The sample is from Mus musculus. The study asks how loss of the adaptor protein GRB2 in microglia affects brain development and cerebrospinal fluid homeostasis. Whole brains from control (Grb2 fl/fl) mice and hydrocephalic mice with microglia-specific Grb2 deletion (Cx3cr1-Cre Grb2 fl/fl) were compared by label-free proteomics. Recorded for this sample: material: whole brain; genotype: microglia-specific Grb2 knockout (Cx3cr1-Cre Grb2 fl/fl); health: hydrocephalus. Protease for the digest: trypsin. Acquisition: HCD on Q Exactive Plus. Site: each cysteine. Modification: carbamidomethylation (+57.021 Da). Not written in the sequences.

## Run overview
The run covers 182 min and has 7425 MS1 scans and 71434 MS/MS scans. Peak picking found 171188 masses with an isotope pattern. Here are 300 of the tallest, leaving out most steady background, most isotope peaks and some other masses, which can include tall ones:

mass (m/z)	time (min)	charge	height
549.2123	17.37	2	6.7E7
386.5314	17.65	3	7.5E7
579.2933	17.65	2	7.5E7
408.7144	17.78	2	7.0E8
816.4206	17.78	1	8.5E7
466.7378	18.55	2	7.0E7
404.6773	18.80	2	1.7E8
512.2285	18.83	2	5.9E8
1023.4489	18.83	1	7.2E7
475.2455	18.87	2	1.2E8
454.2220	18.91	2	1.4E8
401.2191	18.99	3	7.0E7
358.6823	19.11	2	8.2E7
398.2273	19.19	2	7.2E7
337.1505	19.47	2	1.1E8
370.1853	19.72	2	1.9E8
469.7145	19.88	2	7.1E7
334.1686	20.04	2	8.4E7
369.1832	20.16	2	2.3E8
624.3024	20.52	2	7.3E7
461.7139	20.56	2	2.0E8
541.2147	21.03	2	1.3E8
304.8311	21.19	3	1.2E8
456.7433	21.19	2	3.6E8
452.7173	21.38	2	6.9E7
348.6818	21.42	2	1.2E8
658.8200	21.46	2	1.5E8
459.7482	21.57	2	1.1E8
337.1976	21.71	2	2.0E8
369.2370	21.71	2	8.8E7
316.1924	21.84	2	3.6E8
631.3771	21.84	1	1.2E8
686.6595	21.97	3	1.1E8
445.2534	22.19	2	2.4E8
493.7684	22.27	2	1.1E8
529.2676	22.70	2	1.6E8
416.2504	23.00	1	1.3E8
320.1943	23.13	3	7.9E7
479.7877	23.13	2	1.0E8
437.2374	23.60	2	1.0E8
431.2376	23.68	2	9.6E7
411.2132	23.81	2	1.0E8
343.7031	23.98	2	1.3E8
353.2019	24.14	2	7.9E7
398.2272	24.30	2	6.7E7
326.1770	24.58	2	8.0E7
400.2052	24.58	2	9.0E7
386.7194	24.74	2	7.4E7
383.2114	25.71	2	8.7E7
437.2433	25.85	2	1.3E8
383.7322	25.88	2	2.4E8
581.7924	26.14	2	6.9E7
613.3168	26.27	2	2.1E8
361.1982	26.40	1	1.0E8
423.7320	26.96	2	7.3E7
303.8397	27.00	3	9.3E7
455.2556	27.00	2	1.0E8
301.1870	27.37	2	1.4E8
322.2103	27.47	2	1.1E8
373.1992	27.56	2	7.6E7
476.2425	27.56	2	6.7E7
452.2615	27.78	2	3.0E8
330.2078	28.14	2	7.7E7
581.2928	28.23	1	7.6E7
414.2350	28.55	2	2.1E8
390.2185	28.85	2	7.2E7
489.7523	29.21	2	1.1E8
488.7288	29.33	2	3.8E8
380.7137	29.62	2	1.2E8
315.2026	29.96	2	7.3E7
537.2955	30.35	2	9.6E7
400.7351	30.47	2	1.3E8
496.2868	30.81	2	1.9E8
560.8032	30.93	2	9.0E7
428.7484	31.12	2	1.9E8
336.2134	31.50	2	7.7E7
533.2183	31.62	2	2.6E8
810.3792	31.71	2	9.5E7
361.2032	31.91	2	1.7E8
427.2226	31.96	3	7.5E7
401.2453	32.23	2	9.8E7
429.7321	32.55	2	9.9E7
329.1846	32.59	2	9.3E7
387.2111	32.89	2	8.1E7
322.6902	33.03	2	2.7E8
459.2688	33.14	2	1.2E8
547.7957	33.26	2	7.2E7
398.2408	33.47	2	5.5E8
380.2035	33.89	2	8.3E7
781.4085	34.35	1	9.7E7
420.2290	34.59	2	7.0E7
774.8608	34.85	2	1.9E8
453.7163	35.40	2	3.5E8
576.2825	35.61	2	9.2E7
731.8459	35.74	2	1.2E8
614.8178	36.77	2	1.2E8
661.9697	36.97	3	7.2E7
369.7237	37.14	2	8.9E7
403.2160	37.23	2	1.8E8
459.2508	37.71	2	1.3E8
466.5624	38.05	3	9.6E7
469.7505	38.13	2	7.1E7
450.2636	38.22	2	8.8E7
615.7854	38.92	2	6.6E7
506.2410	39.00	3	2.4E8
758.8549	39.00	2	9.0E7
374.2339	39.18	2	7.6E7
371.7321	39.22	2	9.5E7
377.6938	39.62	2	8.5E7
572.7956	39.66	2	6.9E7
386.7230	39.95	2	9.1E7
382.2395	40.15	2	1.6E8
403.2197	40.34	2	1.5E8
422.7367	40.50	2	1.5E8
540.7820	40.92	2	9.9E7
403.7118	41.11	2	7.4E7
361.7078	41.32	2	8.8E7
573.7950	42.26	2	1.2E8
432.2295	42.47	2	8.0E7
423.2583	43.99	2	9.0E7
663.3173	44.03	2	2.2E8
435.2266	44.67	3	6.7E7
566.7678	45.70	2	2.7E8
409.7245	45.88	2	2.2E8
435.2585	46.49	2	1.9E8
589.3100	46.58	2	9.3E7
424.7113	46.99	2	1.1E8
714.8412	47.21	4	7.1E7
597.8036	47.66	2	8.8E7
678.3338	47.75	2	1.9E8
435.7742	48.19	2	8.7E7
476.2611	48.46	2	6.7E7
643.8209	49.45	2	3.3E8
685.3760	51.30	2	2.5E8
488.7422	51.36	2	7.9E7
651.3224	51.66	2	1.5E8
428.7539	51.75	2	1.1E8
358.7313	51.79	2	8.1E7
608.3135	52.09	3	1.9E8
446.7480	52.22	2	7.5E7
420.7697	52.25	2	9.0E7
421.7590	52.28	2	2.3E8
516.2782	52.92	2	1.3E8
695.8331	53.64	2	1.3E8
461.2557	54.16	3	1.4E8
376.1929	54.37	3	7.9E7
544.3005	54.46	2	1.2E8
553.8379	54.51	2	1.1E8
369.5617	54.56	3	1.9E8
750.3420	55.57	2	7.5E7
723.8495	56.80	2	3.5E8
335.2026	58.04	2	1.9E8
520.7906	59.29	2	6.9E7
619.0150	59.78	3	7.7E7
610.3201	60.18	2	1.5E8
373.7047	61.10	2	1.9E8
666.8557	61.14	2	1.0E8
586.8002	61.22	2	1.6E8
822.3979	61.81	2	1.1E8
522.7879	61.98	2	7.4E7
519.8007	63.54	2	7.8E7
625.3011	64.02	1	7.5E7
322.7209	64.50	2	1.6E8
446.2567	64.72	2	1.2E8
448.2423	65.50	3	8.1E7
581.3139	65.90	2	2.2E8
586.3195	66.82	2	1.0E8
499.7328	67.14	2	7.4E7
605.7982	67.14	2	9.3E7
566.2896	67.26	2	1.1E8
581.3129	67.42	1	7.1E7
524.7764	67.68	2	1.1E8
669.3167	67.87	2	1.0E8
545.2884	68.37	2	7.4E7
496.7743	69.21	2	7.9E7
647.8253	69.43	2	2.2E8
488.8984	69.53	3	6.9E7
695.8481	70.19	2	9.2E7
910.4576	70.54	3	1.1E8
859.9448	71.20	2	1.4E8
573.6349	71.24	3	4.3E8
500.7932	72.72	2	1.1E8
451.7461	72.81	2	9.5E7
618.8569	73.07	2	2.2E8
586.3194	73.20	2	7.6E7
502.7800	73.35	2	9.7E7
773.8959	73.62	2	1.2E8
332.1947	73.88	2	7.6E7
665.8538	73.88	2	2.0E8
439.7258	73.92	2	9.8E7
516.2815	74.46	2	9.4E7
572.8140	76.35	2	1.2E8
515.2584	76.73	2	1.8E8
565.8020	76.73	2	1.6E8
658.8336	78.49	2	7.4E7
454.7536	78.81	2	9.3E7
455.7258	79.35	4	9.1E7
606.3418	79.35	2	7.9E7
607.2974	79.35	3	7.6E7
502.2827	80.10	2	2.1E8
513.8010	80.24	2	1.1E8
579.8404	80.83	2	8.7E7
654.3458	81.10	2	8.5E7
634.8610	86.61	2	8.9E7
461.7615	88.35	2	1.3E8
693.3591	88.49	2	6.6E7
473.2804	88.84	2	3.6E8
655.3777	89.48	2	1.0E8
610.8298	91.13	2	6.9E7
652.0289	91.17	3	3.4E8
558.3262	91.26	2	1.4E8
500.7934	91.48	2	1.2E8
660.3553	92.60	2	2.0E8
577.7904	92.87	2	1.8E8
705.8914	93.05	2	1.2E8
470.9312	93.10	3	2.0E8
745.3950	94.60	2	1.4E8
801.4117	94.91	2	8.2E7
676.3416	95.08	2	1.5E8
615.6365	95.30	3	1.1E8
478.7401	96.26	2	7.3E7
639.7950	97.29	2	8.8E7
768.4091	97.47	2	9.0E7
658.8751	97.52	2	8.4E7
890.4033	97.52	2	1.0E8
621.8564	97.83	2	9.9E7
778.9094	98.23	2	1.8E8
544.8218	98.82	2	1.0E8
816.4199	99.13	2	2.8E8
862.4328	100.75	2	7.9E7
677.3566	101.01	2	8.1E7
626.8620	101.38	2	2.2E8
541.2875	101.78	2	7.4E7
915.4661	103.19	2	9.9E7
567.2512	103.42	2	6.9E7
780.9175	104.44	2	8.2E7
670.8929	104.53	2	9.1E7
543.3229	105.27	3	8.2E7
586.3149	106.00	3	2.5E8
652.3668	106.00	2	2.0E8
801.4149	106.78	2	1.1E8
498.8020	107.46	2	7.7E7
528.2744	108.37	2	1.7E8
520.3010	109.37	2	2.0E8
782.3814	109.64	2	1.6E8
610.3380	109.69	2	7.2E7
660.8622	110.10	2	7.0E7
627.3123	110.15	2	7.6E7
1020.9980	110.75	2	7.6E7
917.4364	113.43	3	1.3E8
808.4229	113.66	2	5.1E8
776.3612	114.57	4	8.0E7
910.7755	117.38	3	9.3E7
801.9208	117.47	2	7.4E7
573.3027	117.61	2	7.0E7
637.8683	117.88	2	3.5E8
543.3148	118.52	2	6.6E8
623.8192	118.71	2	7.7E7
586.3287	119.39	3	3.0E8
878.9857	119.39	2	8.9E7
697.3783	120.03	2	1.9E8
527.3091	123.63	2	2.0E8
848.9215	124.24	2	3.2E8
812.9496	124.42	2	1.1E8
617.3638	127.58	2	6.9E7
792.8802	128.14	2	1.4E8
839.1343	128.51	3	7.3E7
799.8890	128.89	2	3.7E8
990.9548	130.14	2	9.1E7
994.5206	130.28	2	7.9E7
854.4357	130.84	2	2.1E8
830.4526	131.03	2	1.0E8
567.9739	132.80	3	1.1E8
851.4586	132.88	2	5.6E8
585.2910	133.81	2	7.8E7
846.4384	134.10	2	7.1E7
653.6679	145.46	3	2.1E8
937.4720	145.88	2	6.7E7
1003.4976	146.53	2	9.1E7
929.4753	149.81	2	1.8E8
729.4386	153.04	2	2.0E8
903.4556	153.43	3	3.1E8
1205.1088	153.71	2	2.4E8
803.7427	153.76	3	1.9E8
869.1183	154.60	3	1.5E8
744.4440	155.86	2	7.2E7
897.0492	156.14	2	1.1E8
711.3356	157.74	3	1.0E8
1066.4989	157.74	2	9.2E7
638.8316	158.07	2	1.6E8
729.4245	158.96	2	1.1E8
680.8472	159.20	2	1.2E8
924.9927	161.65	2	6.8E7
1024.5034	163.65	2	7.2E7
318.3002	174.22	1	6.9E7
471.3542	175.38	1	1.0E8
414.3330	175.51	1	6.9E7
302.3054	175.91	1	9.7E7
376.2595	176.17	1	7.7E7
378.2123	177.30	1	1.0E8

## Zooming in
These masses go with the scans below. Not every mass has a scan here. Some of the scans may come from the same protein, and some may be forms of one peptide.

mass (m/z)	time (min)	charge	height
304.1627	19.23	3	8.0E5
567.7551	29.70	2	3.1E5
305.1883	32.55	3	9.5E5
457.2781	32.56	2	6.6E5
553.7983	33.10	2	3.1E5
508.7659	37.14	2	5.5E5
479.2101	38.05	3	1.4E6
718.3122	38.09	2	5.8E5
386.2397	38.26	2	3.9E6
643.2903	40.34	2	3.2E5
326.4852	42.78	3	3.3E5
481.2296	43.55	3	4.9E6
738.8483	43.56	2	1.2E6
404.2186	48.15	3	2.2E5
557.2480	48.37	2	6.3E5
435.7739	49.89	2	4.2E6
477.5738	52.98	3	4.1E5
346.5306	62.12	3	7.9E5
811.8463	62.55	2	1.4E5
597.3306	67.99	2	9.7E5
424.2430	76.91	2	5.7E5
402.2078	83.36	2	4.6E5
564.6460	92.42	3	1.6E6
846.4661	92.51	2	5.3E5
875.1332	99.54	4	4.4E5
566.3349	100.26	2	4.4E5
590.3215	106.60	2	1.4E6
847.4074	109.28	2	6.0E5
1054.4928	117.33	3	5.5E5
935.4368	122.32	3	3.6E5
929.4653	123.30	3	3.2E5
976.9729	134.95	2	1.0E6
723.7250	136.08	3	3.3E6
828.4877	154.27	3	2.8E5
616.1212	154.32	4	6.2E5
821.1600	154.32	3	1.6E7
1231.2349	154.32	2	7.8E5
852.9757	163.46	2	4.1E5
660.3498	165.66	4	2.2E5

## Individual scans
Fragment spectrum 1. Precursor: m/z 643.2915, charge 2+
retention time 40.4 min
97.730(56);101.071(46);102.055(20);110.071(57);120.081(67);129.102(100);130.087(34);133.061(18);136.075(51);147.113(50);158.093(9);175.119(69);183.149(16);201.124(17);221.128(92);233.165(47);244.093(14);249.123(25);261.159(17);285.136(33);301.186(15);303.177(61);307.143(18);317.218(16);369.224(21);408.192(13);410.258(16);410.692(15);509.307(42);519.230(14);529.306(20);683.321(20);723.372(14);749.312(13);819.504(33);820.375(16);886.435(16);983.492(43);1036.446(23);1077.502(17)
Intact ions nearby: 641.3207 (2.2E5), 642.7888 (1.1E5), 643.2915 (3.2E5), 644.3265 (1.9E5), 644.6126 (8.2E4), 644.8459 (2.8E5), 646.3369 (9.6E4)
Annotation: 101.071 is Q immonium | 110.071 is H immonium | 120.081 is F immonium | 129.102 is y1-H2O | 130.087 is y1-NH3 | 147.113 is y1 | 221.128 is a2 | 249.123 is b2 | 307.143 is y2 | 408.192 is y3 | 410.692 is y6^2 | 683.321 is y5 | 820.375 is y6 | 1036.446 is y8
Candidate sequences:
1) TFTDHFQTCK selected as M+1 99%

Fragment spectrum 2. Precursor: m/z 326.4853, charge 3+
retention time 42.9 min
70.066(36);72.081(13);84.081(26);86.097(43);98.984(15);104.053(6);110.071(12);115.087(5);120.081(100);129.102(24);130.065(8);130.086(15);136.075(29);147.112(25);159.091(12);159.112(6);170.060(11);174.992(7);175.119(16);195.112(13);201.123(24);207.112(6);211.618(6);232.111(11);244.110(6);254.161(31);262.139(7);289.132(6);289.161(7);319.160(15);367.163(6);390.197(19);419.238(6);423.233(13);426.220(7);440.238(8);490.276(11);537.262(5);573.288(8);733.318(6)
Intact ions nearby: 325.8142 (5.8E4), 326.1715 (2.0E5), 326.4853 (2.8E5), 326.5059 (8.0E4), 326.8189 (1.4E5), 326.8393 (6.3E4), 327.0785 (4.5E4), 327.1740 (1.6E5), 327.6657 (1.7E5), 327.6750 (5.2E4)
Annotation: 70.066 is P immonium | 110.071 is H immonium | 120.081 is F immonium | 175.119 is y1 | 289.161 is y3 | 367.163 is y6^2 | 426.220 is y4 | 573.288 is y5 | 733.318 is y6
Candidate sequences:
1) FPCFHGGR 99%
Likely co-fragmented peptide: RPWFAGDK/3 at m/z 326.17, with 147.112 is y1 | 254.161 is b2 | 262.139 is y2 | 319.160 is y3 | 390.197 is y4 | 440.238 is b3 | 537.262 is y5

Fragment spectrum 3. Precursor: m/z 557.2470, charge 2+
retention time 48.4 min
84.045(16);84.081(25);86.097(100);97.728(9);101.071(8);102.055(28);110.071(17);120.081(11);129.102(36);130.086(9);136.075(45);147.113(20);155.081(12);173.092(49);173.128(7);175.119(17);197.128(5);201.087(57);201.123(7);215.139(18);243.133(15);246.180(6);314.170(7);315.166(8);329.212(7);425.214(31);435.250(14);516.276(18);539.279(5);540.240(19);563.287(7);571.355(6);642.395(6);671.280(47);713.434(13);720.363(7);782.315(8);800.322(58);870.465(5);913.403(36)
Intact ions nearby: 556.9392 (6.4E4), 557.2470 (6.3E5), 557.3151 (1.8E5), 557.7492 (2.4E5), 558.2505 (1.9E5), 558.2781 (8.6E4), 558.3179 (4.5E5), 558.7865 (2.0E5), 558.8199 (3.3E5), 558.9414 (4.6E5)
Annotation: 84.045 is E-H2O immonium | 86.097 is L/I immonium | 102.055 is E immonium | 136.075 is Y immonium | 173.092 is a2 | 175.119 is y1 | 201.087 is b2 | 215.139 is EI-CO internal | 243.133 is EI internal | 314.170 is b3 | 425.214 is y3 | 540.240 is y4 | 671.280 is y5 | 782.315 is y6-H2O | 800.322 is y6 | 913.403 is y7
Candidate sequences:
1) AEIEMDYSR 99%

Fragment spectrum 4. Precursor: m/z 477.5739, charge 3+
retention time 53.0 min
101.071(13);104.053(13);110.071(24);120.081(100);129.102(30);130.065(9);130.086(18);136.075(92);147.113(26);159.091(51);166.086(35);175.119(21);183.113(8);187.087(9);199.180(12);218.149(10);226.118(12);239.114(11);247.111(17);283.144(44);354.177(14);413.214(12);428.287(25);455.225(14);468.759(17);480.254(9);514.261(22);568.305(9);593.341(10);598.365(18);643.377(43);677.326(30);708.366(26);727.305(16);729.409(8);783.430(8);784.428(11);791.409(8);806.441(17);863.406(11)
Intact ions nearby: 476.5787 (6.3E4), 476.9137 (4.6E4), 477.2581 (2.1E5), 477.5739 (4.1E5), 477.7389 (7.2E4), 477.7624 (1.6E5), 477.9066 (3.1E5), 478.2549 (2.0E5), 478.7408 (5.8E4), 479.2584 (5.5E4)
Annotation: 101.071 is Q immonium | 110.071 is H immonium | 129.102 is y1-H2O | 130.086 is y1-NH3 | 136.075 is Y immonium | 147.113 is y1 | 159.091 is W immonium | 354.177 is PQQ internal | 413.214 is y3 | 455.225 is b4 | 514.261 is y4 | 568.305 is b5 | 677.326 is y5 | 863.406 is y6
Candidate sequences:
1) TPQQLWYTHEK 99%

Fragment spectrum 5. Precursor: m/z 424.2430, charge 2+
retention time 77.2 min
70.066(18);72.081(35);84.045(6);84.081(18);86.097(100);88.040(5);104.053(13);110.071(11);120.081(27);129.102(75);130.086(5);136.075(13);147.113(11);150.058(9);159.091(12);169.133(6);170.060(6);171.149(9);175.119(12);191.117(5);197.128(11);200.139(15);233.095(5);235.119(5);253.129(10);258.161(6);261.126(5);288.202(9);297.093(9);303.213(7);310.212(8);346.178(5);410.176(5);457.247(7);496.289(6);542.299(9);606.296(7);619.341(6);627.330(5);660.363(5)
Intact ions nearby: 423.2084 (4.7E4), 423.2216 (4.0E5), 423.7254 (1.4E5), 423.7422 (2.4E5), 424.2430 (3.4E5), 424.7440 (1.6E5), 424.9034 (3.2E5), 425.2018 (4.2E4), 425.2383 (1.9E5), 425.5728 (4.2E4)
Annotation: 70.066 is P immonium | 72.081 is V immonium | 84.081 is K-NH3 immonium | 86.097 is L/I immonium | 104.053 is M immonium | 150.058 is y1 | 233.095 is y2-CH4SO | 297.093 is y2 | 310.212 is PVL internal | 346.178 is y3-CH4SO | 410.176 is y3 | 457.247 is PVLM(+15.99) internal | 542.299 is y5-CH4SO | 606.296 is y5
Candidate sequences:
1) IKPVLM(+15.99)M 55%

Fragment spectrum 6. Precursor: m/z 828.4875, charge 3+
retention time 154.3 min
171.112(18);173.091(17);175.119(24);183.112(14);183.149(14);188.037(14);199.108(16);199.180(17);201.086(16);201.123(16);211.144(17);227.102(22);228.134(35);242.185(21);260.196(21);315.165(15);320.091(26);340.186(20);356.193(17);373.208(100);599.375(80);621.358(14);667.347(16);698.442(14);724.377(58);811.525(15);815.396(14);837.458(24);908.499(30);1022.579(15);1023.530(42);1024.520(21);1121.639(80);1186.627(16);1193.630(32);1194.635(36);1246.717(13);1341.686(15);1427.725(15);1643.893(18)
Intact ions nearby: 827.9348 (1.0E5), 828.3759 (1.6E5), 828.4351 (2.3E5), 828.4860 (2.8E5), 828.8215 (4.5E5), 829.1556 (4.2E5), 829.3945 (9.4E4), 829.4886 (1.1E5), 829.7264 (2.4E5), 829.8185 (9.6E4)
Annotation: 228.134 is IGG internal | 242.185 is b2 | 260.196 is y2 | 315.165 is NIS internal | 340.186 is PLE internal | 599.375 is y5 | 698.442 is y6 | 811.525 is y7 | 1022.579 is y19^2 | 1121.639 is y21^2
Candidate sequences:
1) IKPTTLQVENISIGGVLVPLELK and a sodium ion in place of a proton (+21.982 Da), position not fixed by the fragments 40%

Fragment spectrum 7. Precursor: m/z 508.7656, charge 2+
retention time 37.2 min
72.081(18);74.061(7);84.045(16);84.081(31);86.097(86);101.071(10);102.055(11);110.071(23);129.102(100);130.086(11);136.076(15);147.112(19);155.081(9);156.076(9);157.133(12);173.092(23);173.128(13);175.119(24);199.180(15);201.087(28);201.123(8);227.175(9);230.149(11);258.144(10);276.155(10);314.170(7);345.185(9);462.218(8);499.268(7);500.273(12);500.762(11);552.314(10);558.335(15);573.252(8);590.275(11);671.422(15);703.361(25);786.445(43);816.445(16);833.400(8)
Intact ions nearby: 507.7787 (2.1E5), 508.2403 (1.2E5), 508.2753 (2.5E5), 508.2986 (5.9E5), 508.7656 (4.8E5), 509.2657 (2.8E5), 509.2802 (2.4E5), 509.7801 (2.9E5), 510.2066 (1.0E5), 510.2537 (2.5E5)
Annotation: 84.045 is E-H2O immonium | 84.081 is K-NH3 immonium | 86.097 is L/I immonium | 101.071 is Q immonium | 102.055 is E immonium | 129.102 is y1-H2O | 130.086 is y1-NH3 | 147.112 is y1 | 173.092 is a2 | 201.087 is b2 | 258.144 is y2-H2O | 276.155 is y2 | 314.170 is b3 | 462.218 is y4 | 573.252 is y5-NH3 | 590.275 is y5 | 703.361 is y6 | 816.445 is y7
Candidate sequences:
1) AELLQADEK 99%

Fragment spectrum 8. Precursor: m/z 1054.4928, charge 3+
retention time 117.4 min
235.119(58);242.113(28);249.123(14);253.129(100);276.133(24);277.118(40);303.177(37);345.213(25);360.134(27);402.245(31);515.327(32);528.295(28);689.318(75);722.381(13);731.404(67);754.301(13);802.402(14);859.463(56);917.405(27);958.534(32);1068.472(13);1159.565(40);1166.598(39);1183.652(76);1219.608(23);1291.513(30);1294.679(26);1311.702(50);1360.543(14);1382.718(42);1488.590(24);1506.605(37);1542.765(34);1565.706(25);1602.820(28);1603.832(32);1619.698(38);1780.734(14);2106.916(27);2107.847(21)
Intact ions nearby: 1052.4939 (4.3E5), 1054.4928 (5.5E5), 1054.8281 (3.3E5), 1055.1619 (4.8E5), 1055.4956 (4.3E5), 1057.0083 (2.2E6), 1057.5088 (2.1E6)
Annotation: 235.119 is PH internal | 249.123 is a2 | 276.133 is FQ internal | 277.118 is b2 | 303.177 is y2 | 360.134 is CAQ internal | 402.245 is y3 | 515.327 is y4 | 528.295 is y9^2 | 731.404 is y6 | 859.463 is y7 | 917.405 is b7 | 958.534 is y8 | 1183.652 is y10 | 1291.513 is b11 | 1294.679 is y11-NH3 | 1311.702 is y11 | 1360.543 is b12-H2O | 1488.590 is b13-H2O | 1506.605 is b13 | 1542.765 is y13 | 1619.698 is b14
Candidate sequences:
1) FEFQPHMGDMASQLCAQQPVQSELVQR 99%

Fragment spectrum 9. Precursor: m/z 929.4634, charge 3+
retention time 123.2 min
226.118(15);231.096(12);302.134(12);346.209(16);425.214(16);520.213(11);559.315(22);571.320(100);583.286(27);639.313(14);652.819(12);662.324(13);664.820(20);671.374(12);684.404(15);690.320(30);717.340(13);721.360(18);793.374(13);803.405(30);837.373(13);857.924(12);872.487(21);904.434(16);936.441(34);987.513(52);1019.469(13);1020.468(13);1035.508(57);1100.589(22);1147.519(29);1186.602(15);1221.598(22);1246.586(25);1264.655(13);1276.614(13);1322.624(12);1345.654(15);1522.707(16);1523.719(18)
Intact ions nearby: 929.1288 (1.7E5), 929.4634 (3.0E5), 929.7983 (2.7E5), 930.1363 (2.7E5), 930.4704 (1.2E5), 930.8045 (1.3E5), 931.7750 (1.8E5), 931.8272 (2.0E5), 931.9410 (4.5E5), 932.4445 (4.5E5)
Annotation: 520.213 is b5 | 559.315 is y5 | 583.286 is b11^2 | 662.324 is a7 | 664.820 is b12^2 | 690.320 is b7 | 721.360 is b13^2 | 803.405 is b8 | 904.434 is y8 | 1019.469 is y9 | 1020.468 is y9+i | 1147.519 is y10 | 1246.586 is y11 | 1345.654 is y12
Candidate sequences:
1) HN(-17.03)GIDGLIPHQYIVVQDTEDGVVER 35%
2) VIDQEHDVVWTEAYIDSTLPQAQK selected as M+1 10%
Another sequence also explains some of the peaks.

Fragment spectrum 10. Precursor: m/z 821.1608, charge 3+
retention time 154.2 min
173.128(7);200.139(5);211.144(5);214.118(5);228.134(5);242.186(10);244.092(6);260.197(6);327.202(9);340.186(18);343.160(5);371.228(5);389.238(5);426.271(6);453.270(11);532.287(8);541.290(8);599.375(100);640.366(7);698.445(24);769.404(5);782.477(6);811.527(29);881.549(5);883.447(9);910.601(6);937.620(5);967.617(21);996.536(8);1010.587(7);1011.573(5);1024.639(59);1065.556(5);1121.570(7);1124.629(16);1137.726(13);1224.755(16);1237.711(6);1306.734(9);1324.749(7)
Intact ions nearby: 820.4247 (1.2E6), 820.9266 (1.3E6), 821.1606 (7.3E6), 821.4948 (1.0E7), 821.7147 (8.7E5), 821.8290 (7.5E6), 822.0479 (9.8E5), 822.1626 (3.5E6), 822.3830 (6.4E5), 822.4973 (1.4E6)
Annotation: 200.139 is QV-CO internal | 211.144 is PL internal | 214.118 is GGV internal | 228.134 is QV internal | 242.186 is b2 | 244.092 is EN internal | 260.197 is y2 | 327.202 is KPT internal | 340.186 is PLE internal | 343.160 is VEN internal | 371.228 is y3-H2O | 389.238 is y3 | 453.270 is PLEL internal | 599.375 is y5 | 640.366 is PTTLQV internal | 698.445 is y6 | 782.477 is b7 | 811.527 is y7 | 881.549 is b8 | 910.601 is y8 | 967.617 is y9 | 1010.587 is b9 | 1024.639 is y10 | 1124.629 is b10 | 1137.726 is y11 | 1224.755 is y12 | 1237.711 is b11 | 1306.734 is b12-H2O | 1324.749 is b12
Candidate sequences:
1) IKPTTLQVENISIGGVLVPLELK 99%

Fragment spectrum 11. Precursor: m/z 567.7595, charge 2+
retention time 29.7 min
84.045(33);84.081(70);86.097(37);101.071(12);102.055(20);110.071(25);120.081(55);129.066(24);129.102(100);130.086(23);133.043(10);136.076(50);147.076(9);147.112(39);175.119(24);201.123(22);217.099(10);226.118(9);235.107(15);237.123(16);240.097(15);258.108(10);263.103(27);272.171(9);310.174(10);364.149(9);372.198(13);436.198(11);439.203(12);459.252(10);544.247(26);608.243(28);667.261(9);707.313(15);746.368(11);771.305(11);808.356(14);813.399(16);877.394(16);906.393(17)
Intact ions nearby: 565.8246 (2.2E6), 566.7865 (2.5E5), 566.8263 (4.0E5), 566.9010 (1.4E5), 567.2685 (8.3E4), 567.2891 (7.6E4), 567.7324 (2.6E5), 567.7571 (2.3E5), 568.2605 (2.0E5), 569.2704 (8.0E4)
Annotation: 84.045 is E-H2O immonium | 86.097 is L/I immonium | 102.055 is E immonium | 133.043 is C(cam) immonium | 175.119 is y1 | 201.123 is a2 | 746.368 is y6 | 906.393 is y7
Candidate sequences:
1) VECAEIEER 90%

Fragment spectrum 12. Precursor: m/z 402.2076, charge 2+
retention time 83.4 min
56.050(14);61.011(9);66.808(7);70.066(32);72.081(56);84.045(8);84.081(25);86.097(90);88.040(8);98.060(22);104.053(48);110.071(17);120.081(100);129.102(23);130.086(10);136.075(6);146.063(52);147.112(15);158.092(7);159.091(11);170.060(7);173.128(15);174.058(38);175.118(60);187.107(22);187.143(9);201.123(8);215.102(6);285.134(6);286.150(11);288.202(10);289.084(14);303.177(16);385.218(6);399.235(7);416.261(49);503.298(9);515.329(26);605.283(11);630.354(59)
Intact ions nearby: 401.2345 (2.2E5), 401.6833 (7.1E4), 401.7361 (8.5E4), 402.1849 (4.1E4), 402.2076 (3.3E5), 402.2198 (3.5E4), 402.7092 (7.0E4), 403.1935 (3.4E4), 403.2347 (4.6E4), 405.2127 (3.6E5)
Annotation: 86.097 is L/I immonium | 88.040 is D immonium | 104.053 is M immonium | 146.063 is a1 | 158.092 is y1-NH3 | 174.058 is b1 | 175.118 is y1 | 288.202 is y2 | 289.084 is b2 | 515.329 is y5 | 630.354 is y6
Candidate sequences:
1) (+42.01)-MDGIGIR 95%

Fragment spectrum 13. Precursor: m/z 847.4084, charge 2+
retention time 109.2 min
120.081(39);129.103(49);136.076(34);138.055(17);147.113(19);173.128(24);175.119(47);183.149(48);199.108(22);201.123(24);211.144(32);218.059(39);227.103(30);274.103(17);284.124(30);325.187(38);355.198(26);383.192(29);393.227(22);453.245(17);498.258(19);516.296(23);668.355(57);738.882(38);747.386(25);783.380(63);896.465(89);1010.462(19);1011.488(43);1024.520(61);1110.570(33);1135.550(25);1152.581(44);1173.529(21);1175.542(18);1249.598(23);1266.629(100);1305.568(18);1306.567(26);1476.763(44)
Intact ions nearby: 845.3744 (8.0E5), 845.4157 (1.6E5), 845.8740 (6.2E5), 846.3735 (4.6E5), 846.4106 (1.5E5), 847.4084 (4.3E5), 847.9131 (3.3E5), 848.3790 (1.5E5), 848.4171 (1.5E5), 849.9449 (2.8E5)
Annotation: 120.081 is F immonium | 175.119 is y1 | 183.149 is PL-CO internal | 211.144 is PL internal | 218.059 is b2 | 325.187 is PLN internal | 393.227 is y3 | 453.245 is PLNQ internal | 668.355 is y5 | 738.882 is y12^2 | 783.380 is y6 | 896.465 is y7 | 1024.520 is y8 | 1135.550 is y9-NH3 | 1152.581 is y9 | 1173.529 is b10 | 1249.598 is y10-NH3 | 1266.629 is y10 | 1476.763 is y12
Candidate sequences:
1) GCPLNQQIDFQAFR 99%

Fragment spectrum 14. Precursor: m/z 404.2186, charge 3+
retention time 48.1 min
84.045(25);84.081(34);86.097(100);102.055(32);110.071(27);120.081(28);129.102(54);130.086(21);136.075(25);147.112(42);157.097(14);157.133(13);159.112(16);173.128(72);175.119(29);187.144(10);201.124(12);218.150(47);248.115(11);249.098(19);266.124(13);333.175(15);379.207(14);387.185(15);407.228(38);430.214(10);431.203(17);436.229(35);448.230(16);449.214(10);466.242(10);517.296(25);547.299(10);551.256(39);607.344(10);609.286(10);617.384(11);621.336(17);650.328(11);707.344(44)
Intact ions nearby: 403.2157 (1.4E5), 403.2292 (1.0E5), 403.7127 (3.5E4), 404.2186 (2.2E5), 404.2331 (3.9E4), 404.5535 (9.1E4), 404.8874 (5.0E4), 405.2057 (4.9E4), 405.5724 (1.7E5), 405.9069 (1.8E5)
Annotation: 84.045 is E-H2O immonium | 84.081 is K-NH3 immonium | 86.097 is L/I immonium | 102.055 is E immonium | 110.071 is H immonium | 129.102 is y1-H2O | 130.086 is y1-NH3 | 147.112 is y1 | 201.124 is y2-NH3 | 218.150 is y2 | 248.115 is b2-H2O | 249.098 is b2-NH3 | 266.124 is b2 | 333.175 is y3 | 379.207 is b3 | 387.185 is y4-NH3 | 448.230 is b4-H2O | 449.214 is b4-NH3 | 466.242 is b4 | 517.296 is y5 | 547.299 is b5-H2O
Candidate sequences:
1) QHLSVELADAK 99%

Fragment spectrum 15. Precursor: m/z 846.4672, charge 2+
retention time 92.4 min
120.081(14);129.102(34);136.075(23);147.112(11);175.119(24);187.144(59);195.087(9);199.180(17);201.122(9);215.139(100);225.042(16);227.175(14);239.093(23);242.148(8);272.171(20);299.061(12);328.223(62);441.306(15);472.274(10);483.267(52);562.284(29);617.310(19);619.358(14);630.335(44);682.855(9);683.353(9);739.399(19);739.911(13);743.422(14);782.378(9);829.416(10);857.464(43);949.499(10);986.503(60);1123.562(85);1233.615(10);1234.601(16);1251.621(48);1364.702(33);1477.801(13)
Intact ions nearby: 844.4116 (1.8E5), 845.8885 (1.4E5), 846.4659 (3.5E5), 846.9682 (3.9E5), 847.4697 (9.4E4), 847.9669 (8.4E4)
Annotation: 120.081 is F immonium | 175.119 is y1 | 187.144 is a2 | 199.180 is II-CO internal | 215.139 is b2 | 227.175 is II internal | 242.148 is IQ internal | 272.171 is y2 | 328.223 is b3 | 441.306 is b4 | 483.267 is y4 | 562.284 is y9^2 | 617.310 is y10-H2O^2 | 630.335 is y5 | 682.855 is y11^2 | 683.353 is y11^2+i | 739.399 is y12^2 | 743.422 is y6 | 857.464 is y7 | 986.503 is y8 | 1123.562 is y9 | 1233.615 is y10-H2O | 1234.601 is y10-NH3 | 1251.621 is y10 | 1364.702 is y11 | 1477.801 is y12
Candidate sequences:
1) TIIIQHENIFPNPR 99%

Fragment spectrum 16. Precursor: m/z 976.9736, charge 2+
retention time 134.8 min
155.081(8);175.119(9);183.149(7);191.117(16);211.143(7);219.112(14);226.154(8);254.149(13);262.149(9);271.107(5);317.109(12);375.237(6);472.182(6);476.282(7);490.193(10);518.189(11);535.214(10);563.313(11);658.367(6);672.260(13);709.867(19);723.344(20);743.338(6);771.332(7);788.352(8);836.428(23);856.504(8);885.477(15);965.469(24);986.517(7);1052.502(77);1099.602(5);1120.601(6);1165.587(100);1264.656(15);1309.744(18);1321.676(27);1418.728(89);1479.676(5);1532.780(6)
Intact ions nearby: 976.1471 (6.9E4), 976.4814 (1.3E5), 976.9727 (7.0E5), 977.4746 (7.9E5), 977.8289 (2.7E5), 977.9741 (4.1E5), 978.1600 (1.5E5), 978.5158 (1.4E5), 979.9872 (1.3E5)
Annotation: 155.081 is PG internal | 175.119 is y1 | 191.117 is a2 | 219.112 is b2 | 254.149 is PGV internal | 262.149 is y2 | 317.109 is SDN internal | 375.237 is y3 | 476.282 is y4 | 490.193 is SELC internal | 518.189 is b5-NH3 | 535.214 is b5 | 563.313 is y5 | 672.260 is b7-NH3 | 709.867 is y13^2 | 723.344 is y6 | 771.332 is b8-NH3 | 788.352 is b8 | 836.428 is y7 | 965.469 is y8 | 1052.502 is y9 | 1165.587 is y10 | 1264.656 is y11 | 1321.676 is y12 | 1418.728 is y13 | 1532.780 is y14
Candidate sequences:
1) AFSDNPGVLSELCSTLSR 99%

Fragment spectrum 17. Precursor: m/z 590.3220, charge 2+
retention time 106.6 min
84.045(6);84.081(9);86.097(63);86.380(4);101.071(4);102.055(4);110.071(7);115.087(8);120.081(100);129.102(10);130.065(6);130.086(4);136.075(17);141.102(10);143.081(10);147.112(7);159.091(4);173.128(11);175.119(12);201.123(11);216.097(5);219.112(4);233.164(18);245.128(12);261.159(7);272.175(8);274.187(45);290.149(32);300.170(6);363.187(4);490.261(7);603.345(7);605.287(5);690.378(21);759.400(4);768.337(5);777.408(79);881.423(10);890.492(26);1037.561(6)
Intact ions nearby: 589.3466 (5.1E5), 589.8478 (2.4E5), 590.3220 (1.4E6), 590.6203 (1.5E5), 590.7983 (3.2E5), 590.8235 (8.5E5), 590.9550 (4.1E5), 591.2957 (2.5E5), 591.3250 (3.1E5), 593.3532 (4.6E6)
Annotation: 86.097 is L/I immonium | 115.087 is a2 | 120.081 is F immonium | 143.081 is b2 | 173.128 is LS-CO internal | 175.119 is y1 | 201.123 is LS internal | 219.112 is AF internal | 233.164 is FL-CO internal | 261.159 is FL internal | 274.187 is y2 | 290.149 is b3 | 490.261 is b5 | 603.345 is y5 | 690.378 is b7 | 759.400 is y7-H2O | 777.408 is y7 | 890.492 is y8 | 1037.561 is y9
Candidate sequences:
1) AAFLSSLTDVR 99%

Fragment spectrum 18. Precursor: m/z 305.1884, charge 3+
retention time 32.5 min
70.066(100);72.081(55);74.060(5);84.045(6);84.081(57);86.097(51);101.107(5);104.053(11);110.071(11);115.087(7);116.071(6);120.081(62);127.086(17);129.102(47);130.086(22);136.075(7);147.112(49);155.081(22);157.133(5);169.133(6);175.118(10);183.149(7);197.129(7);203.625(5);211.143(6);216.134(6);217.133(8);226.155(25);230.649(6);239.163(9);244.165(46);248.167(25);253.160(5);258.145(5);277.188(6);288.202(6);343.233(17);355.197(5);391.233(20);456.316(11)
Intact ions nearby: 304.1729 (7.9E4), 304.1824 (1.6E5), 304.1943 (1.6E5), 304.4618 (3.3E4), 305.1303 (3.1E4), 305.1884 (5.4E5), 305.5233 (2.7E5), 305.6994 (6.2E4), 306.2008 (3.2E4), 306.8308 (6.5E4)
Annotation: 70.066 is P immonium | 72.081 is V immonium | 74.060 is y1^2 | 84.081 is K-NH3 immonium | 101.107 is K immonium | 120.081 is F immonium | 129.102 is y1-H2O | 130.086 is y1-NH3 | 147.112 is y1 | 203.625 is b4-H2O^2 | 226.155 is b2 | 244.165 is y2 | 253.160 is b5-H2O^2 | 391.233 is y3
Candidate sequences:
1) PKPTVFPK 90%

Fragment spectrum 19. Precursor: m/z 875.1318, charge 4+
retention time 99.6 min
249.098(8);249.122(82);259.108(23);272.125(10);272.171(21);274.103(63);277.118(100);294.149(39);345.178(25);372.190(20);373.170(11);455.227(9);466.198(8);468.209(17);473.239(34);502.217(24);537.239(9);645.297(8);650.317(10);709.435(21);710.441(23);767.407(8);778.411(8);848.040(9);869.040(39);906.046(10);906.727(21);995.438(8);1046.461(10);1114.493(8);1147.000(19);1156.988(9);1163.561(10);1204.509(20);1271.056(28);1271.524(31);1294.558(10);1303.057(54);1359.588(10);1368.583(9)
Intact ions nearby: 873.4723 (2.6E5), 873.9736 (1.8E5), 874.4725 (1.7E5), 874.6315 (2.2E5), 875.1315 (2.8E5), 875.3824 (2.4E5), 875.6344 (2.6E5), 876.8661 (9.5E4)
Annotation: 249.122 is a2 | 259.108 is b2-H2O | 272.125 is GDV internal | 274.103 is TGD internal | 277.118 is b2 | 294.149 is y2 | 345.178 is y3-CH4SO | 372.190 is b3-H2O | 373.170 is EDK internal | 466.198 is y4 | 473.239 is b4-H2O | 502.217 is EEDK internal | 537.239 is y5 | 645.297 is b6-H2O | 650.317 is y6 | 778.411 is y7 | 869.040 is y23^3 | 1046.461 is y18^2 | 1271.056 is y23-CH4SO^2 | 1294.558 is y23-NH3^2 | 1303.057 is y23^2
Candidate sequences:
1) EFITGDVEPTDAESAWHSENEEEDKLAGDM(+15.99)K selected as M+2 90%

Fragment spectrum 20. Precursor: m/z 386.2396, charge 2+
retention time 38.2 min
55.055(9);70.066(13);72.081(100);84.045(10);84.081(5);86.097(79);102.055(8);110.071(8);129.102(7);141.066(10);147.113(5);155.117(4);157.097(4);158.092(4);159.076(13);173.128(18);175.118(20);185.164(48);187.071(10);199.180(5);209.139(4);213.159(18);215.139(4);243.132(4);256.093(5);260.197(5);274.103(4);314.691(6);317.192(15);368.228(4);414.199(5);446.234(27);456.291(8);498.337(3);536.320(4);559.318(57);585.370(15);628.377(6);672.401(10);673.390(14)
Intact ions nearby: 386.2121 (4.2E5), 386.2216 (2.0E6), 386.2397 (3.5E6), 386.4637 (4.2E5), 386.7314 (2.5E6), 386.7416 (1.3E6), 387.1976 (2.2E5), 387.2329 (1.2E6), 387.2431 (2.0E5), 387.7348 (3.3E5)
Annotation: 72.081 is V immonium | 84.045 is E-H2O immonium | 86.097 is L/I immonium | 102.055 is E immonium | 158.092 is y1-NH3 | 175.118 is y1 | 185.164 is a2 | 213.159 is b2 | 215.139 is IE-CO internal | 243.132 is IE internal | 317.192 is y3 | 446.234 is y4 | 559.318 is y5 | 672.401 is y6
Candidate sequences:
1) VLIEAAR 70%
2) VLLEAAR 30%
Leucine and isoleucine cannot be told apart here.

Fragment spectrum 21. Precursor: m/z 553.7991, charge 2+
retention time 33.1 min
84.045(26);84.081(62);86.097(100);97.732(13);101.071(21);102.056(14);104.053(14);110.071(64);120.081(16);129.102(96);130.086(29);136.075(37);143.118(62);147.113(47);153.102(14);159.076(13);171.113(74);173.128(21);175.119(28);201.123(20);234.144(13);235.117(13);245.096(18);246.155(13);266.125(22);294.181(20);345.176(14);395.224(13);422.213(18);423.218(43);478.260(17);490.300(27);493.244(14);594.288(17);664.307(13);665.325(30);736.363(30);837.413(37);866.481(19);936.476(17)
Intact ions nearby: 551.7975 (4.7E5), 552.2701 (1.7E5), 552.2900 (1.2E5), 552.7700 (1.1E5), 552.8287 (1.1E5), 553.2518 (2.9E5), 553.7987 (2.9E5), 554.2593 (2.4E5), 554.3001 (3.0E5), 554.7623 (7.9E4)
Annotation: 84.045 is Q-NH3 immonium | 84.081 is K-NH3 immonium | 101.071 is Q immonium | 104.053 is M immonium | 129.102 is y1-H2O | 130.086 is y1-NH3 | 143.118 is a2 | 147.113 is y1 | 153.102 is b2-H2O | 171.113 is b2 | 234.144 is y2 | 345.176 is y3-NH3 | 493.244 is y4 | 594.288 is y5 | 665.325 is y6 | 736.363 is y7 | 837.413 is y8 | 936.476 is y9
Candidate sequences:
1) AVVTAATMQSK 99%

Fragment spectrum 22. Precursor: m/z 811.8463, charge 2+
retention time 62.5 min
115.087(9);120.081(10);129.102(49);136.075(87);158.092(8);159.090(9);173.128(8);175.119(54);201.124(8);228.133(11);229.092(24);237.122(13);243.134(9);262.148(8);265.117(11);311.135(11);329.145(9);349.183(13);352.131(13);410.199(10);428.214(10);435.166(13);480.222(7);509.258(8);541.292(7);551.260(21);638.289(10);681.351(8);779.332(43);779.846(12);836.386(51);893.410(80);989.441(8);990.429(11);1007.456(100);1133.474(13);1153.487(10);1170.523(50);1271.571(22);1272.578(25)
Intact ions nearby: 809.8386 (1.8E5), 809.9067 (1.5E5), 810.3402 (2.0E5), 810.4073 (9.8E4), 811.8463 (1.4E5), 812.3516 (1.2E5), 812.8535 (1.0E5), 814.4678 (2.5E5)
Annotation: 136.075 is Y immonium | 158.092 is y1-NH3 | 175.119 is y1 | 237.122 is YT-CO internal | 262.148 is y2 | 265.117 is YT internal | 349.183 is y3 | 352.131 is b3 | 435.166 is b4-H2O | 480.222 is y4 | 551.260 is y5 | 638.289 is y6 | 836.386 is y8 | 893.410 is y9 | 989.441 is y10-H2O | 990.429 is y10-NH3 | 1007.456 is y10 | 1153.487 is y11-NH3 | 1170.523 is y11 | 1271.571 is y12 | 1272.578 is y12+i
Candidate sequences:
1) MGYTYNGPTSAMSSR 90%

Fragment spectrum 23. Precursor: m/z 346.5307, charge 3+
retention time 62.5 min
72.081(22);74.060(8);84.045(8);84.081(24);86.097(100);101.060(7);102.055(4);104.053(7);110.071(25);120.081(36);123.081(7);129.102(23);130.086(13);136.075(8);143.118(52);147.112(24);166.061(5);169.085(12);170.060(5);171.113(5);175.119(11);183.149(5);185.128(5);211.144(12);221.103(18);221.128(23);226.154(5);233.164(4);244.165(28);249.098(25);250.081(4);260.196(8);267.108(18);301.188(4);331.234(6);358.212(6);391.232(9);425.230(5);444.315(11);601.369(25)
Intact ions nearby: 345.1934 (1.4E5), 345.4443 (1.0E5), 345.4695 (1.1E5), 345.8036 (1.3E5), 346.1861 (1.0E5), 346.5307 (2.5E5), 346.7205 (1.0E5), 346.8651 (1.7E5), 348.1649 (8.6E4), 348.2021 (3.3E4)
Annotation: 74.060 is y1^2 | 84.045 is E-H2O immonium | 84.081 is K-NH3 immonium | 86.097 is L/I immonium | 102.055 is E immonium | 110.071 is H immonium | 120.081 is F immonium | 129.102 is y1-H2O | 130.086 is y1-NH3 | 143.118 is a2 | 147.112 is y1 | 171.113 is b2 | 183.149 is PL-CO internal | 211.144 is PL internal | 226.154 is y2-H2O | 244.165 is y2 | 249.098 is EH-H2O internal | 267.108 is EH internal | 301.188 is y5^2 | 358.212 is PLF internal | 391.232 is y3 | 425.230 is y7-H2O^2 | 601.369 is y5
Candidate sequences:
1) GLEHPLFPK 99%

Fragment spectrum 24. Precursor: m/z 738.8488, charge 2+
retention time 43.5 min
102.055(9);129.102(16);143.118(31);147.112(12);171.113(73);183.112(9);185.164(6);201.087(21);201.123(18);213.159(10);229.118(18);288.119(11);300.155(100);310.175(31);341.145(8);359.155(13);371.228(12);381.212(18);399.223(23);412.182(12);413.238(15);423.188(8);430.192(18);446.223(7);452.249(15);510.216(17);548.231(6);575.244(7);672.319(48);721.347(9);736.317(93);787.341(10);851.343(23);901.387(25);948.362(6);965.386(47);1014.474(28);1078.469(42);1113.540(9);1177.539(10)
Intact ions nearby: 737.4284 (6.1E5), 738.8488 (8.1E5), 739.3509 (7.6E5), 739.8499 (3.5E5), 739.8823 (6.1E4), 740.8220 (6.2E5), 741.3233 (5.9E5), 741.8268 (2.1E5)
Annotation: 102.055 is E immonium | 129.102 is y1-H2O | 143.118 is a2 | 147.112 is y1 | 171.113 is b2 | 185.164 is VL-CO internal | 201.087 is AE internal | 201.123 is EV-CO internal | 213.159 is VL internal | 229.118 is EV internal | 300.155 is b3 | 371.228 is a4 | 381.212 is b4-H2O | 399.223 is b4 | 413.238 is AEVL internal | 423.188 is y3 | 446.223 is y4-CH4SO | 510.216 is y4 | 672.319 is y6-CH4SO | 736.317 is y6 | 787.341 is y7-CH4SO | 851.343 is y7 | 901.387 is y8-CH4SO | 948.362 is y8-NH3 | 965.386 is y8 | 1014.474 is y9-CH4SO | 1078.469 is y9 | 1113.540 is y10-CH4SO | 1177.539 is y10
Candidate sequences:
1) VAEVLNDPESM(+15.99)EK 99%

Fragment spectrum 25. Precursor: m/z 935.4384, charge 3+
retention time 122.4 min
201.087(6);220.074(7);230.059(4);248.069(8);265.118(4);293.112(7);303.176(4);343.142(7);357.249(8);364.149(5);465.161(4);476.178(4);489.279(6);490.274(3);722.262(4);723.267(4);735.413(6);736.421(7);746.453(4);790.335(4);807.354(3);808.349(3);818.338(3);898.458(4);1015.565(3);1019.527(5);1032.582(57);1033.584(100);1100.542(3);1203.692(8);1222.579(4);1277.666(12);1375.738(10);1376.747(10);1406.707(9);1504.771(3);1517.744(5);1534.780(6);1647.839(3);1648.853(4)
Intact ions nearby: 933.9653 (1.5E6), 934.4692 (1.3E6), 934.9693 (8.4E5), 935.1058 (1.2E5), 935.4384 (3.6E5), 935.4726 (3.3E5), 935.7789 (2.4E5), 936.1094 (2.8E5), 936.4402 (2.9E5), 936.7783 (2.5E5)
Annotation: 220.074 is a2 | 230.059 is b2-H2O | 248.069 is b2 | 343.142 is b3-H2O | 357.249 is y3 | 476.178 is b4 | 746.453 is y6 | 1100.542 is y19^2 | 1222.579 is y21^2 | 1277.666 is y12 | 1406.707 is y13 | 1517.744 is y14-NH3 | 1534.780 is y14 | 1647.839 is y15 | 1648.853 is y15+i
Candidate sequences:
1) CSIDEYNQFLQEGGGSCLFNKPLK 90%
Likely co-fragmented peptide: AEYEGDGIPTVFVSVAGR/2 at m/z 933.97, with 201.087 is b2 | 303.176 is y3 | 364.149 is b3 | 489.279 is y5 | 722.262 is b7 | 735.413 is y7 | 1032.582 is y10

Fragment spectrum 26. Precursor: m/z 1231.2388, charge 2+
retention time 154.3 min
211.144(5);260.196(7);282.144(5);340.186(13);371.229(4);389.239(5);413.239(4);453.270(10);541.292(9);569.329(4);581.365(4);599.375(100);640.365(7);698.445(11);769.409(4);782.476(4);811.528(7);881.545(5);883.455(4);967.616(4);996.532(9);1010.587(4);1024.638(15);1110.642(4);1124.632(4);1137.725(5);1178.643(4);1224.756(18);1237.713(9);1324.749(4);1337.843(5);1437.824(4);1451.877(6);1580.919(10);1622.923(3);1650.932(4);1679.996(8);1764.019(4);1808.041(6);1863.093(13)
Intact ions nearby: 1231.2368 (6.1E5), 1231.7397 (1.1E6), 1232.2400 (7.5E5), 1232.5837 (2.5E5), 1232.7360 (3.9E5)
Same neutral mass as scan 10, at another charge and at about the same time. Shared peaks include scan 10's y3, y5, y6, y7, y9, y10, y11 and y12.
Annotation: 211.144 is PL internal | 260.196 is y2 | 340.186 is PLE internal | 371.229 is y3-H2O | 389.239 is y3 | 413.239 is PTTL internal | 453.270 is PLEL internal | 581.365 is y5-H2O | 599.375 is y5 | 640.365 is PTTLQV internal | 698.445 is y6 | 782.476 is b7 | 811.528 is y7 | 881.545 is b8 | 967.616 is y9 | 1010.587 is b9 | 1024.638 is y10 | 1110.642 is y21^2 | 1124.632 is b10 | 1137.725 is y11 | 1224.756 is y12 | 1237.713 is b11 | 1324.749 is b12 | 1337.843 is y13 | 1437.824 is b13 | 1451.877 is y14 | 1580.919 is y15 | 1650.932 is b16 | 1679.996 is y16 | 1764.019 is b17 | 1808.041 is y17 | 1863.093 is b18
Candidate sequences:
1) IKPTTLQVENISIGGVLVPLELK 99%

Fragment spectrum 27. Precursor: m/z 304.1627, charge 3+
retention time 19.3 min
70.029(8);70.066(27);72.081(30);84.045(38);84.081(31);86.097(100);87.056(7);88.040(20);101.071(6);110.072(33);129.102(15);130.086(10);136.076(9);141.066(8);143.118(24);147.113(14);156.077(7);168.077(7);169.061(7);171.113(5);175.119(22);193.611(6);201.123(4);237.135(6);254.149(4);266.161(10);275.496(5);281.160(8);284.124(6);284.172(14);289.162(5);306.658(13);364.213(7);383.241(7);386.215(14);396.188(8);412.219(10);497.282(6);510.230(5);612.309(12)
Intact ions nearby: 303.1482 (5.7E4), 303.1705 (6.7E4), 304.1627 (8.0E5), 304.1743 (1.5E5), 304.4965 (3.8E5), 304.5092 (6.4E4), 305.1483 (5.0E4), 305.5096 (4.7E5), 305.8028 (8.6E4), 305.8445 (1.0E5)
Annotation: 72.081 is V immonium | 84.045 is Q-NH3 immonium | 84.081 is K-NH3 immonium | 86.097 is L/I immonium | 87.056 is N immonium | 88.040 is D immonium | 101.071 is a1 | 110.072 is H immonium | 129.102 is y1-H2O | 130.086 is y1-NH3 | 143.118 is GL-CO internal | 147.113 is y1 | 168.077 is b2-H2O | 169.061 is b2-NH3 | 171.113 is GL internal | 237.135 is VH internal | 266.161 is y2-H2O | 281.160 is b3-H2O | 284.172 is y2 | 306.658 is y5^2 | 383.241 is y3 | 396.188 is b4-H2O | 497.282 is y4 | 510.230 is b5-H2O | 612.309 is y5
Candidate sequences:
1) QGLDNVHK 99%

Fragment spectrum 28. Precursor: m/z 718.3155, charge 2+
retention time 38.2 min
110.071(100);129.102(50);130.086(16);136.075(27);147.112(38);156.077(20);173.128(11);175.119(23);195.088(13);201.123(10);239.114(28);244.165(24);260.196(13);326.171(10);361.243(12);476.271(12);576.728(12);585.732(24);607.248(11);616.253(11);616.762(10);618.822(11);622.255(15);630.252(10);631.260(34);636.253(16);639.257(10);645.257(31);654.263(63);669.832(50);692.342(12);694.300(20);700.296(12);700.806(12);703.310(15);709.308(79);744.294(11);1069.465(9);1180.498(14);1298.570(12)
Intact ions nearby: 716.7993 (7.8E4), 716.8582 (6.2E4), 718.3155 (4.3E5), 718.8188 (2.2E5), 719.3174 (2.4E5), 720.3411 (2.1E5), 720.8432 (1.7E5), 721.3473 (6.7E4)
Annotation: 110.071 is H immonium | 129.102 is y1-H2O | 130.086 is y1-NH3 | 147.112 is y1 | 239.114 is b2 | 260.196 is y2 | 361.243 is y3 | 476.271 is y4 | 692.342 is y6 | 709.308 is prec-H2O^2 | 744.294 is b6 | 1069.465 is y9 | 1180.498 is y10-NH3 | 1298.570 is y11
Candidate sequences:
1) HTQDFDTDDTLK 90%

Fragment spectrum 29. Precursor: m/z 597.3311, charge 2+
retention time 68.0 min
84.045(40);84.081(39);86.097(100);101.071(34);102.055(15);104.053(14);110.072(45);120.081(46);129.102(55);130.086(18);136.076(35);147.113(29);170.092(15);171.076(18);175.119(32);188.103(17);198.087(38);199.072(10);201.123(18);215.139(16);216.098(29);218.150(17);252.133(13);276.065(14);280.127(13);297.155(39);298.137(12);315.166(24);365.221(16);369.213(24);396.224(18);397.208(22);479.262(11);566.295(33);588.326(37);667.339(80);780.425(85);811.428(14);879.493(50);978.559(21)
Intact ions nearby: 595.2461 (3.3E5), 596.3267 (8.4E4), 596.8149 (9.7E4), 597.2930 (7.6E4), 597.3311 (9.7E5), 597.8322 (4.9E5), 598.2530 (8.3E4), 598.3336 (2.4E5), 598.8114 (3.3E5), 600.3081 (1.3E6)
Annotation: 84.045 is Q-NH3 immonium | 84.081 is K-NH3 immonium | 86.097 is L/I immonium | 101.071 is a1 | 120.081 is F immonium | 129.102 is y1-H2O | 130.086 is y1-NH3 | 147.113 is y1 | 188.103 is a2 | 198.087 is b2-H2O | 199.072 is b2-NH3 | 201.123 is y2-NH3 | 215.139 is LT internal | 216.098 is b2 | 218.150 is y2 | 297.155 is b3-H2O | 298.137 is b3-NH3 | 315.166 is b3 | 365.221 is y3 | 396.224 is b4-H2O | 397.208 is b4-NH3 | 479.262 is y4 | 566.295 is y5 | 588.326 is prec-H2O^2 | 667.339 is y6 | 780.425 is y7 | 811.428 is b8-H2O | 879.493 is y8 | 978.559 is y9
Candidate sequences:
1) QSVVLTSNFAK 99%

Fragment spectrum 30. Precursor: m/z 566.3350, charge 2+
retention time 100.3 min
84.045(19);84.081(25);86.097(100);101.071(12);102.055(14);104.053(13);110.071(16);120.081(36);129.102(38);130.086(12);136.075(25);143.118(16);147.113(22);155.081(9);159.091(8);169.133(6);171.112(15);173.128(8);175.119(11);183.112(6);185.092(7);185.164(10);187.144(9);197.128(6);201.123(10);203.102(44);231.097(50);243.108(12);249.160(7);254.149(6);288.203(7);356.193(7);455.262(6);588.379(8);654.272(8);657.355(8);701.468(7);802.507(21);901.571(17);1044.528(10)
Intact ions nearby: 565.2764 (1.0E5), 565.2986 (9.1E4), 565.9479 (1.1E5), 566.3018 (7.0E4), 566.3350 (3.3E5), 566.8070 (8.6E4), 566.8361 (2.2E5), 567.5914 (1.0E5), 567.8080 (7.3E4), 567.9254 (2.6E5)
Annotation: 84.045 is E-H2O immonium | 84.081 is K-NH3 immonium | 86.097 is L/I immonium | 102.055 is E immonium | 129.102 is y1-H2O | 130.086 is y1-NH3 | 147.113 is y1 | 173.128 is VT-CO internal | 183.112 is VT-H2O internal | 201.123 is VT internal | 203.102 is a2 | 231.097 is b2 | 588.379 is y5 | 701.468 is y6 | 802.507 is y7 | 901.571 is y8
Candidate sequences:
1) TEVTITNLIK 99%

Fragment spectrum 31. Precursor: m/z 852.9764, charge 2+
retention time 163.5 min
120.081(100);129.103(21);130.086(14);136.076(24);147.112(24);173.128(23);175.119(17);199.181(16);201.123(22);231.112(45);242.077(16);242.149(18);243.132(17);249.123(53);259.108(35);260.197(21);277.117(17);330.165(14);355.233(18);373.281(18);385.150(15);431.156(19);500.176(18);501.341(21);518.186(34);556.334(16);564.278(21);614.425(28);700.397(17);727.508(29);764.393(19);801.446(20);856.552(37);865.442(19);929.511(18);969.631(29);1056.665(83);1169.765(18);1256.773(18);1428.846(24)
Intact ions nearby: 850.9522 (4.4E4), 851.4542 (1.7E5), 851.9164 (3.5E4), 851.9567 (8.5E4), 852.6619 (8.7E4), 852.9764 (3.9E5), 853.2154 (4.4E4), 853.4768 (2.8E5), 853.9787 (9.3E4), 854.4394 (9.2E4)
Annotation: 120.081 is F immonium | 129.103 is y1-H2O | 130.086 is y1-NH3 | 147.112 is y1 | 173.128 is SL-CO internal | 201.123 is SL internal | 242.149 is LQ internal | 243.132 is LE internal | 249.123 is a2 | 259.108 is b2-H2O | 260.197 is y2 | 277.117 is b2 | 330.165 is SLE internal | 355.233 is ILQ internal | 373.281 is y3 | 431.156 is b4-H2O | 501.341 is y4 | 518.186 is b5-H2O | 614.425 is y5 | 727.508 is y6 | 856.552 is y7 | 969.631 is y8 | 1056.665 is y9 | 1169.765 is y10 | 1256.773 is y11 | 1428.846 is y13
Candidate sequences:
1) EFGDSLSLEILQIIK 99%

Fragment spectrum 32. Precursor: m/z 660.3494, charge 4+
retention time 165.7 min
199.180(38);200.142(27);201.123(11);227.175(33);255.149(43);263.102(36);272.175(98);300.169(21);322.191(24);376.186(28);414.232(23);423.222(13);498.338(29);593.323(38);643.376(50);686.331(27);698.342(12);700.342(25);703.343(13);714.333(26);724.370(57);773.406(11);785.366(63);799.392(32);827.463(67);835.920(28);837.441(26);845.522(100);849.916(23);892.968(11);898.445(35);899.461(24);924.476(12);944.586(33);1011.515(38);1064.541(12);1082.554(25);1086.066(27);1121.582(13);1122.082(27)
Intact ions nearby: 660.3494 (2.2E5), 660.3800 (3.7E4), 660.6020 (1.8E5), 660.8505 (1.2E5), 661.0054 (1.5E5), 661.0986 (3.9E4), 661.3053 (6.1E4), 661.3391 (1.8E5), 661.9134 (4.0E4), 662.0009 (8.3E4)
Annotation: 272.175 is a2 | 300.169 is b2 | 322.191 is y6^2 | 414.232 is y8^2 | 643.376 is y6 | 724.370 is y20^3 | 827.463 is y8 | 849.916 is b15^2 | 1086.066 is y20^2 | 1121.582 is y21^2 | 1122.082 is y21^2+i
Candidate sequences:
1) WLPAGDALLQMITIHLPSPVTAQK and a calcium ion in place of two protons (+37.947 Da), position not fixed by the fragments 40%

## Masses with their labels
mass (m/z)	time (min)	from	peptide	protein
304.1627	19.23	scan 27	QGLDNVHK	Klc1
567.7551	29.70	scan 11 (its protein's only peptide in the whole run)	VECAEIEER	Gabpb1 (rests on one peptide)
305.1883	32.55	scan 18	PKPTVFPK	Srgap2
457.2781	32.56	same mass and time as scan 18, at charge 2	PKPTVFPK	Srgap2
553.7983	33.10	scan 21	AVVTAATMQSK	Grm8
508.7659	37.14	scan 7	AELLQADEK	Slc29a2
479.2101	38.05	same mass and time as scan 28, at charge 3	HTQDFDTDDTLK	Rasgrf1
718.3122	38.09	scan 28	HTQDFDTDDTLK	Rasgrf1
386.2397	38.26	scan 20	VLIEAAR (I or L uncertain)	Armc6 (or a close relative)
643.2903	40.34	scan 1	TFTDHFQTCK selected as M+1	Rgma
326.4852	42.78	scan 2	FPCFHGGR	Cntnap1
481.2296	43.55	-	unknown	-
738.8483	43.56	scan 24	VAEVLNDPESM(+15.99)EK	Klc1
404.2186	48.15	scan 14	QHLSVELADAK	Ccdc88a
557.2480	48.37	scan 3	AEIEMDYSR	Srgap2
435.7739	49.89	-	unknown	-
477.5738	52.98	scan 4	TPQQLWYTHEK	Ubtf
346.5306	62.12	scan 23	GLEHPLFPK	Srgap2
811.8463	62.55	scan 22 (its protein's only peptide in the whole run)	MGYTYNGPTSAMSSR	Cldn10 (rests on one peptide)
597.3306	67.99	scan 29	QSVVLTSNFAK	Adam11
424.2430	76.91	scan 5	IKPVLM(+15.99)M (uncertain)	Eef2, if the peptide is right
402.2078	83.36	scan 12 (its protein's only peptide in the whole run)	(+42.01)-MDGIGIR	Myt1 (rests on one peptide)
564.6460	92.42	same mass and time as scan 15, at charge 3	TIIIQHENIFPNPR	Srgap2
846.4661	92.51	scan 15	TIIIQHENIFPNPR	Srgap2
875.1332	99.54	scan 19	EFITGDVEPTDAESAWHSENEEEDKLAGDM(+15.99)K selected as M+2	Nap1l4
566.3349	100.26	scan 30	TEVTITNLIK	Rasgrf1
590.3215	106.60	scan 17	AAFLSSLTDVR	Vps51
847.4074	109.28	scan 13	GCPLNQQIDFQAFR	Rgma
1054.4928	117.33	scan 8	FEFQPHMGDMASQLCAQQPVQSELVQR	Srgap2
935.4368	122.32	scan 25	CSIDEYNQFLQEGGGSCLFNKPLK	Adam11
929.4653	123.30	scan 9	HN(-17.03)GIDGLIPHQYIVVQDTEDGVVER (only a guess)	Srgap2, if the peptide is right
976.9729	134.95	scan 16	AFSDNPGVLSELCSTLSR	Armc6
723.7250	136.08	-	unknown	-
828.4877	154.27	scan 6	IKPTTLQVENISIGGVLVPLELK with a sodium ion in place of a proton (+21.982 Da); the site is not settled (only a guess)	Cnrip1, if the peptide is right
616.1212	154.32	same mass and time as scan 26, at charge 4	IKPTTLQVENISIGGVLVPLELK	Cnrip1
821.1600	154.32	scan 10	IKPTTLQVENISIGGVLVPLELK	Cnrip1
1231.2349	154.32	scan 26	IKPTTLQVENISIGGVLVPLELK	Cnrip1
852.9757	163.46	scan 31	EFGDSLSLEILQIIK	Srp68
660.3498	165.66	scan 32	WLPAGDALLQMITIHLPSPVTAQK with a calcium ion in place of two protons (+37.947 Da) (unlocalised) (only a guess)	Eef2, if the peptide is right

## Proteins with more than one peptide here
- Scans 1 and 13: 2 peptides of Repulsive guidance molecule A (Rgma, Q6PCX7). These scans cover residues 174-183 and 319-332 of its 454 residues.
- Scans 3, 8, 15, 18 and 23: 5 peptides of SLIT-ROBO Rho GTPase-activating protein 2 (Srgap2, Q91Z67). These scans cover residues 57-65, 343-369, 571-579, 670-683 and 1041-1048 of its 1071 residues. Scan 9 may belong here too.
- Scans 16 and 20: 2 peptides of Armadillo repeat-containing protein 6 (Armc6, Q8BNU0). These scans cover residues 253-277 of its 468 residues. 1 of the peptides could also come from a close relative.
- Scans 24 and 27: 2 peptides of Kinesin light chain 1 (Klc1, O88447). These scans cover residues 495-502 and 505-517 of its 541 residues.
- Scans 25 and 29: 2 peptides of Disintegrin and metalloproteinase domain-containing protein 11 (Adam11, Q9R1V4). These scans cover residues 261-271 and 421-444 of its 773 residues.
- Scans 28 and 30: 2 peptides of Ras-specific guanine nucleotide-releasing factor 1 (Rasgrf1, P27671). These scans cover residues 177-186 and 954-965 of its 1262 residues.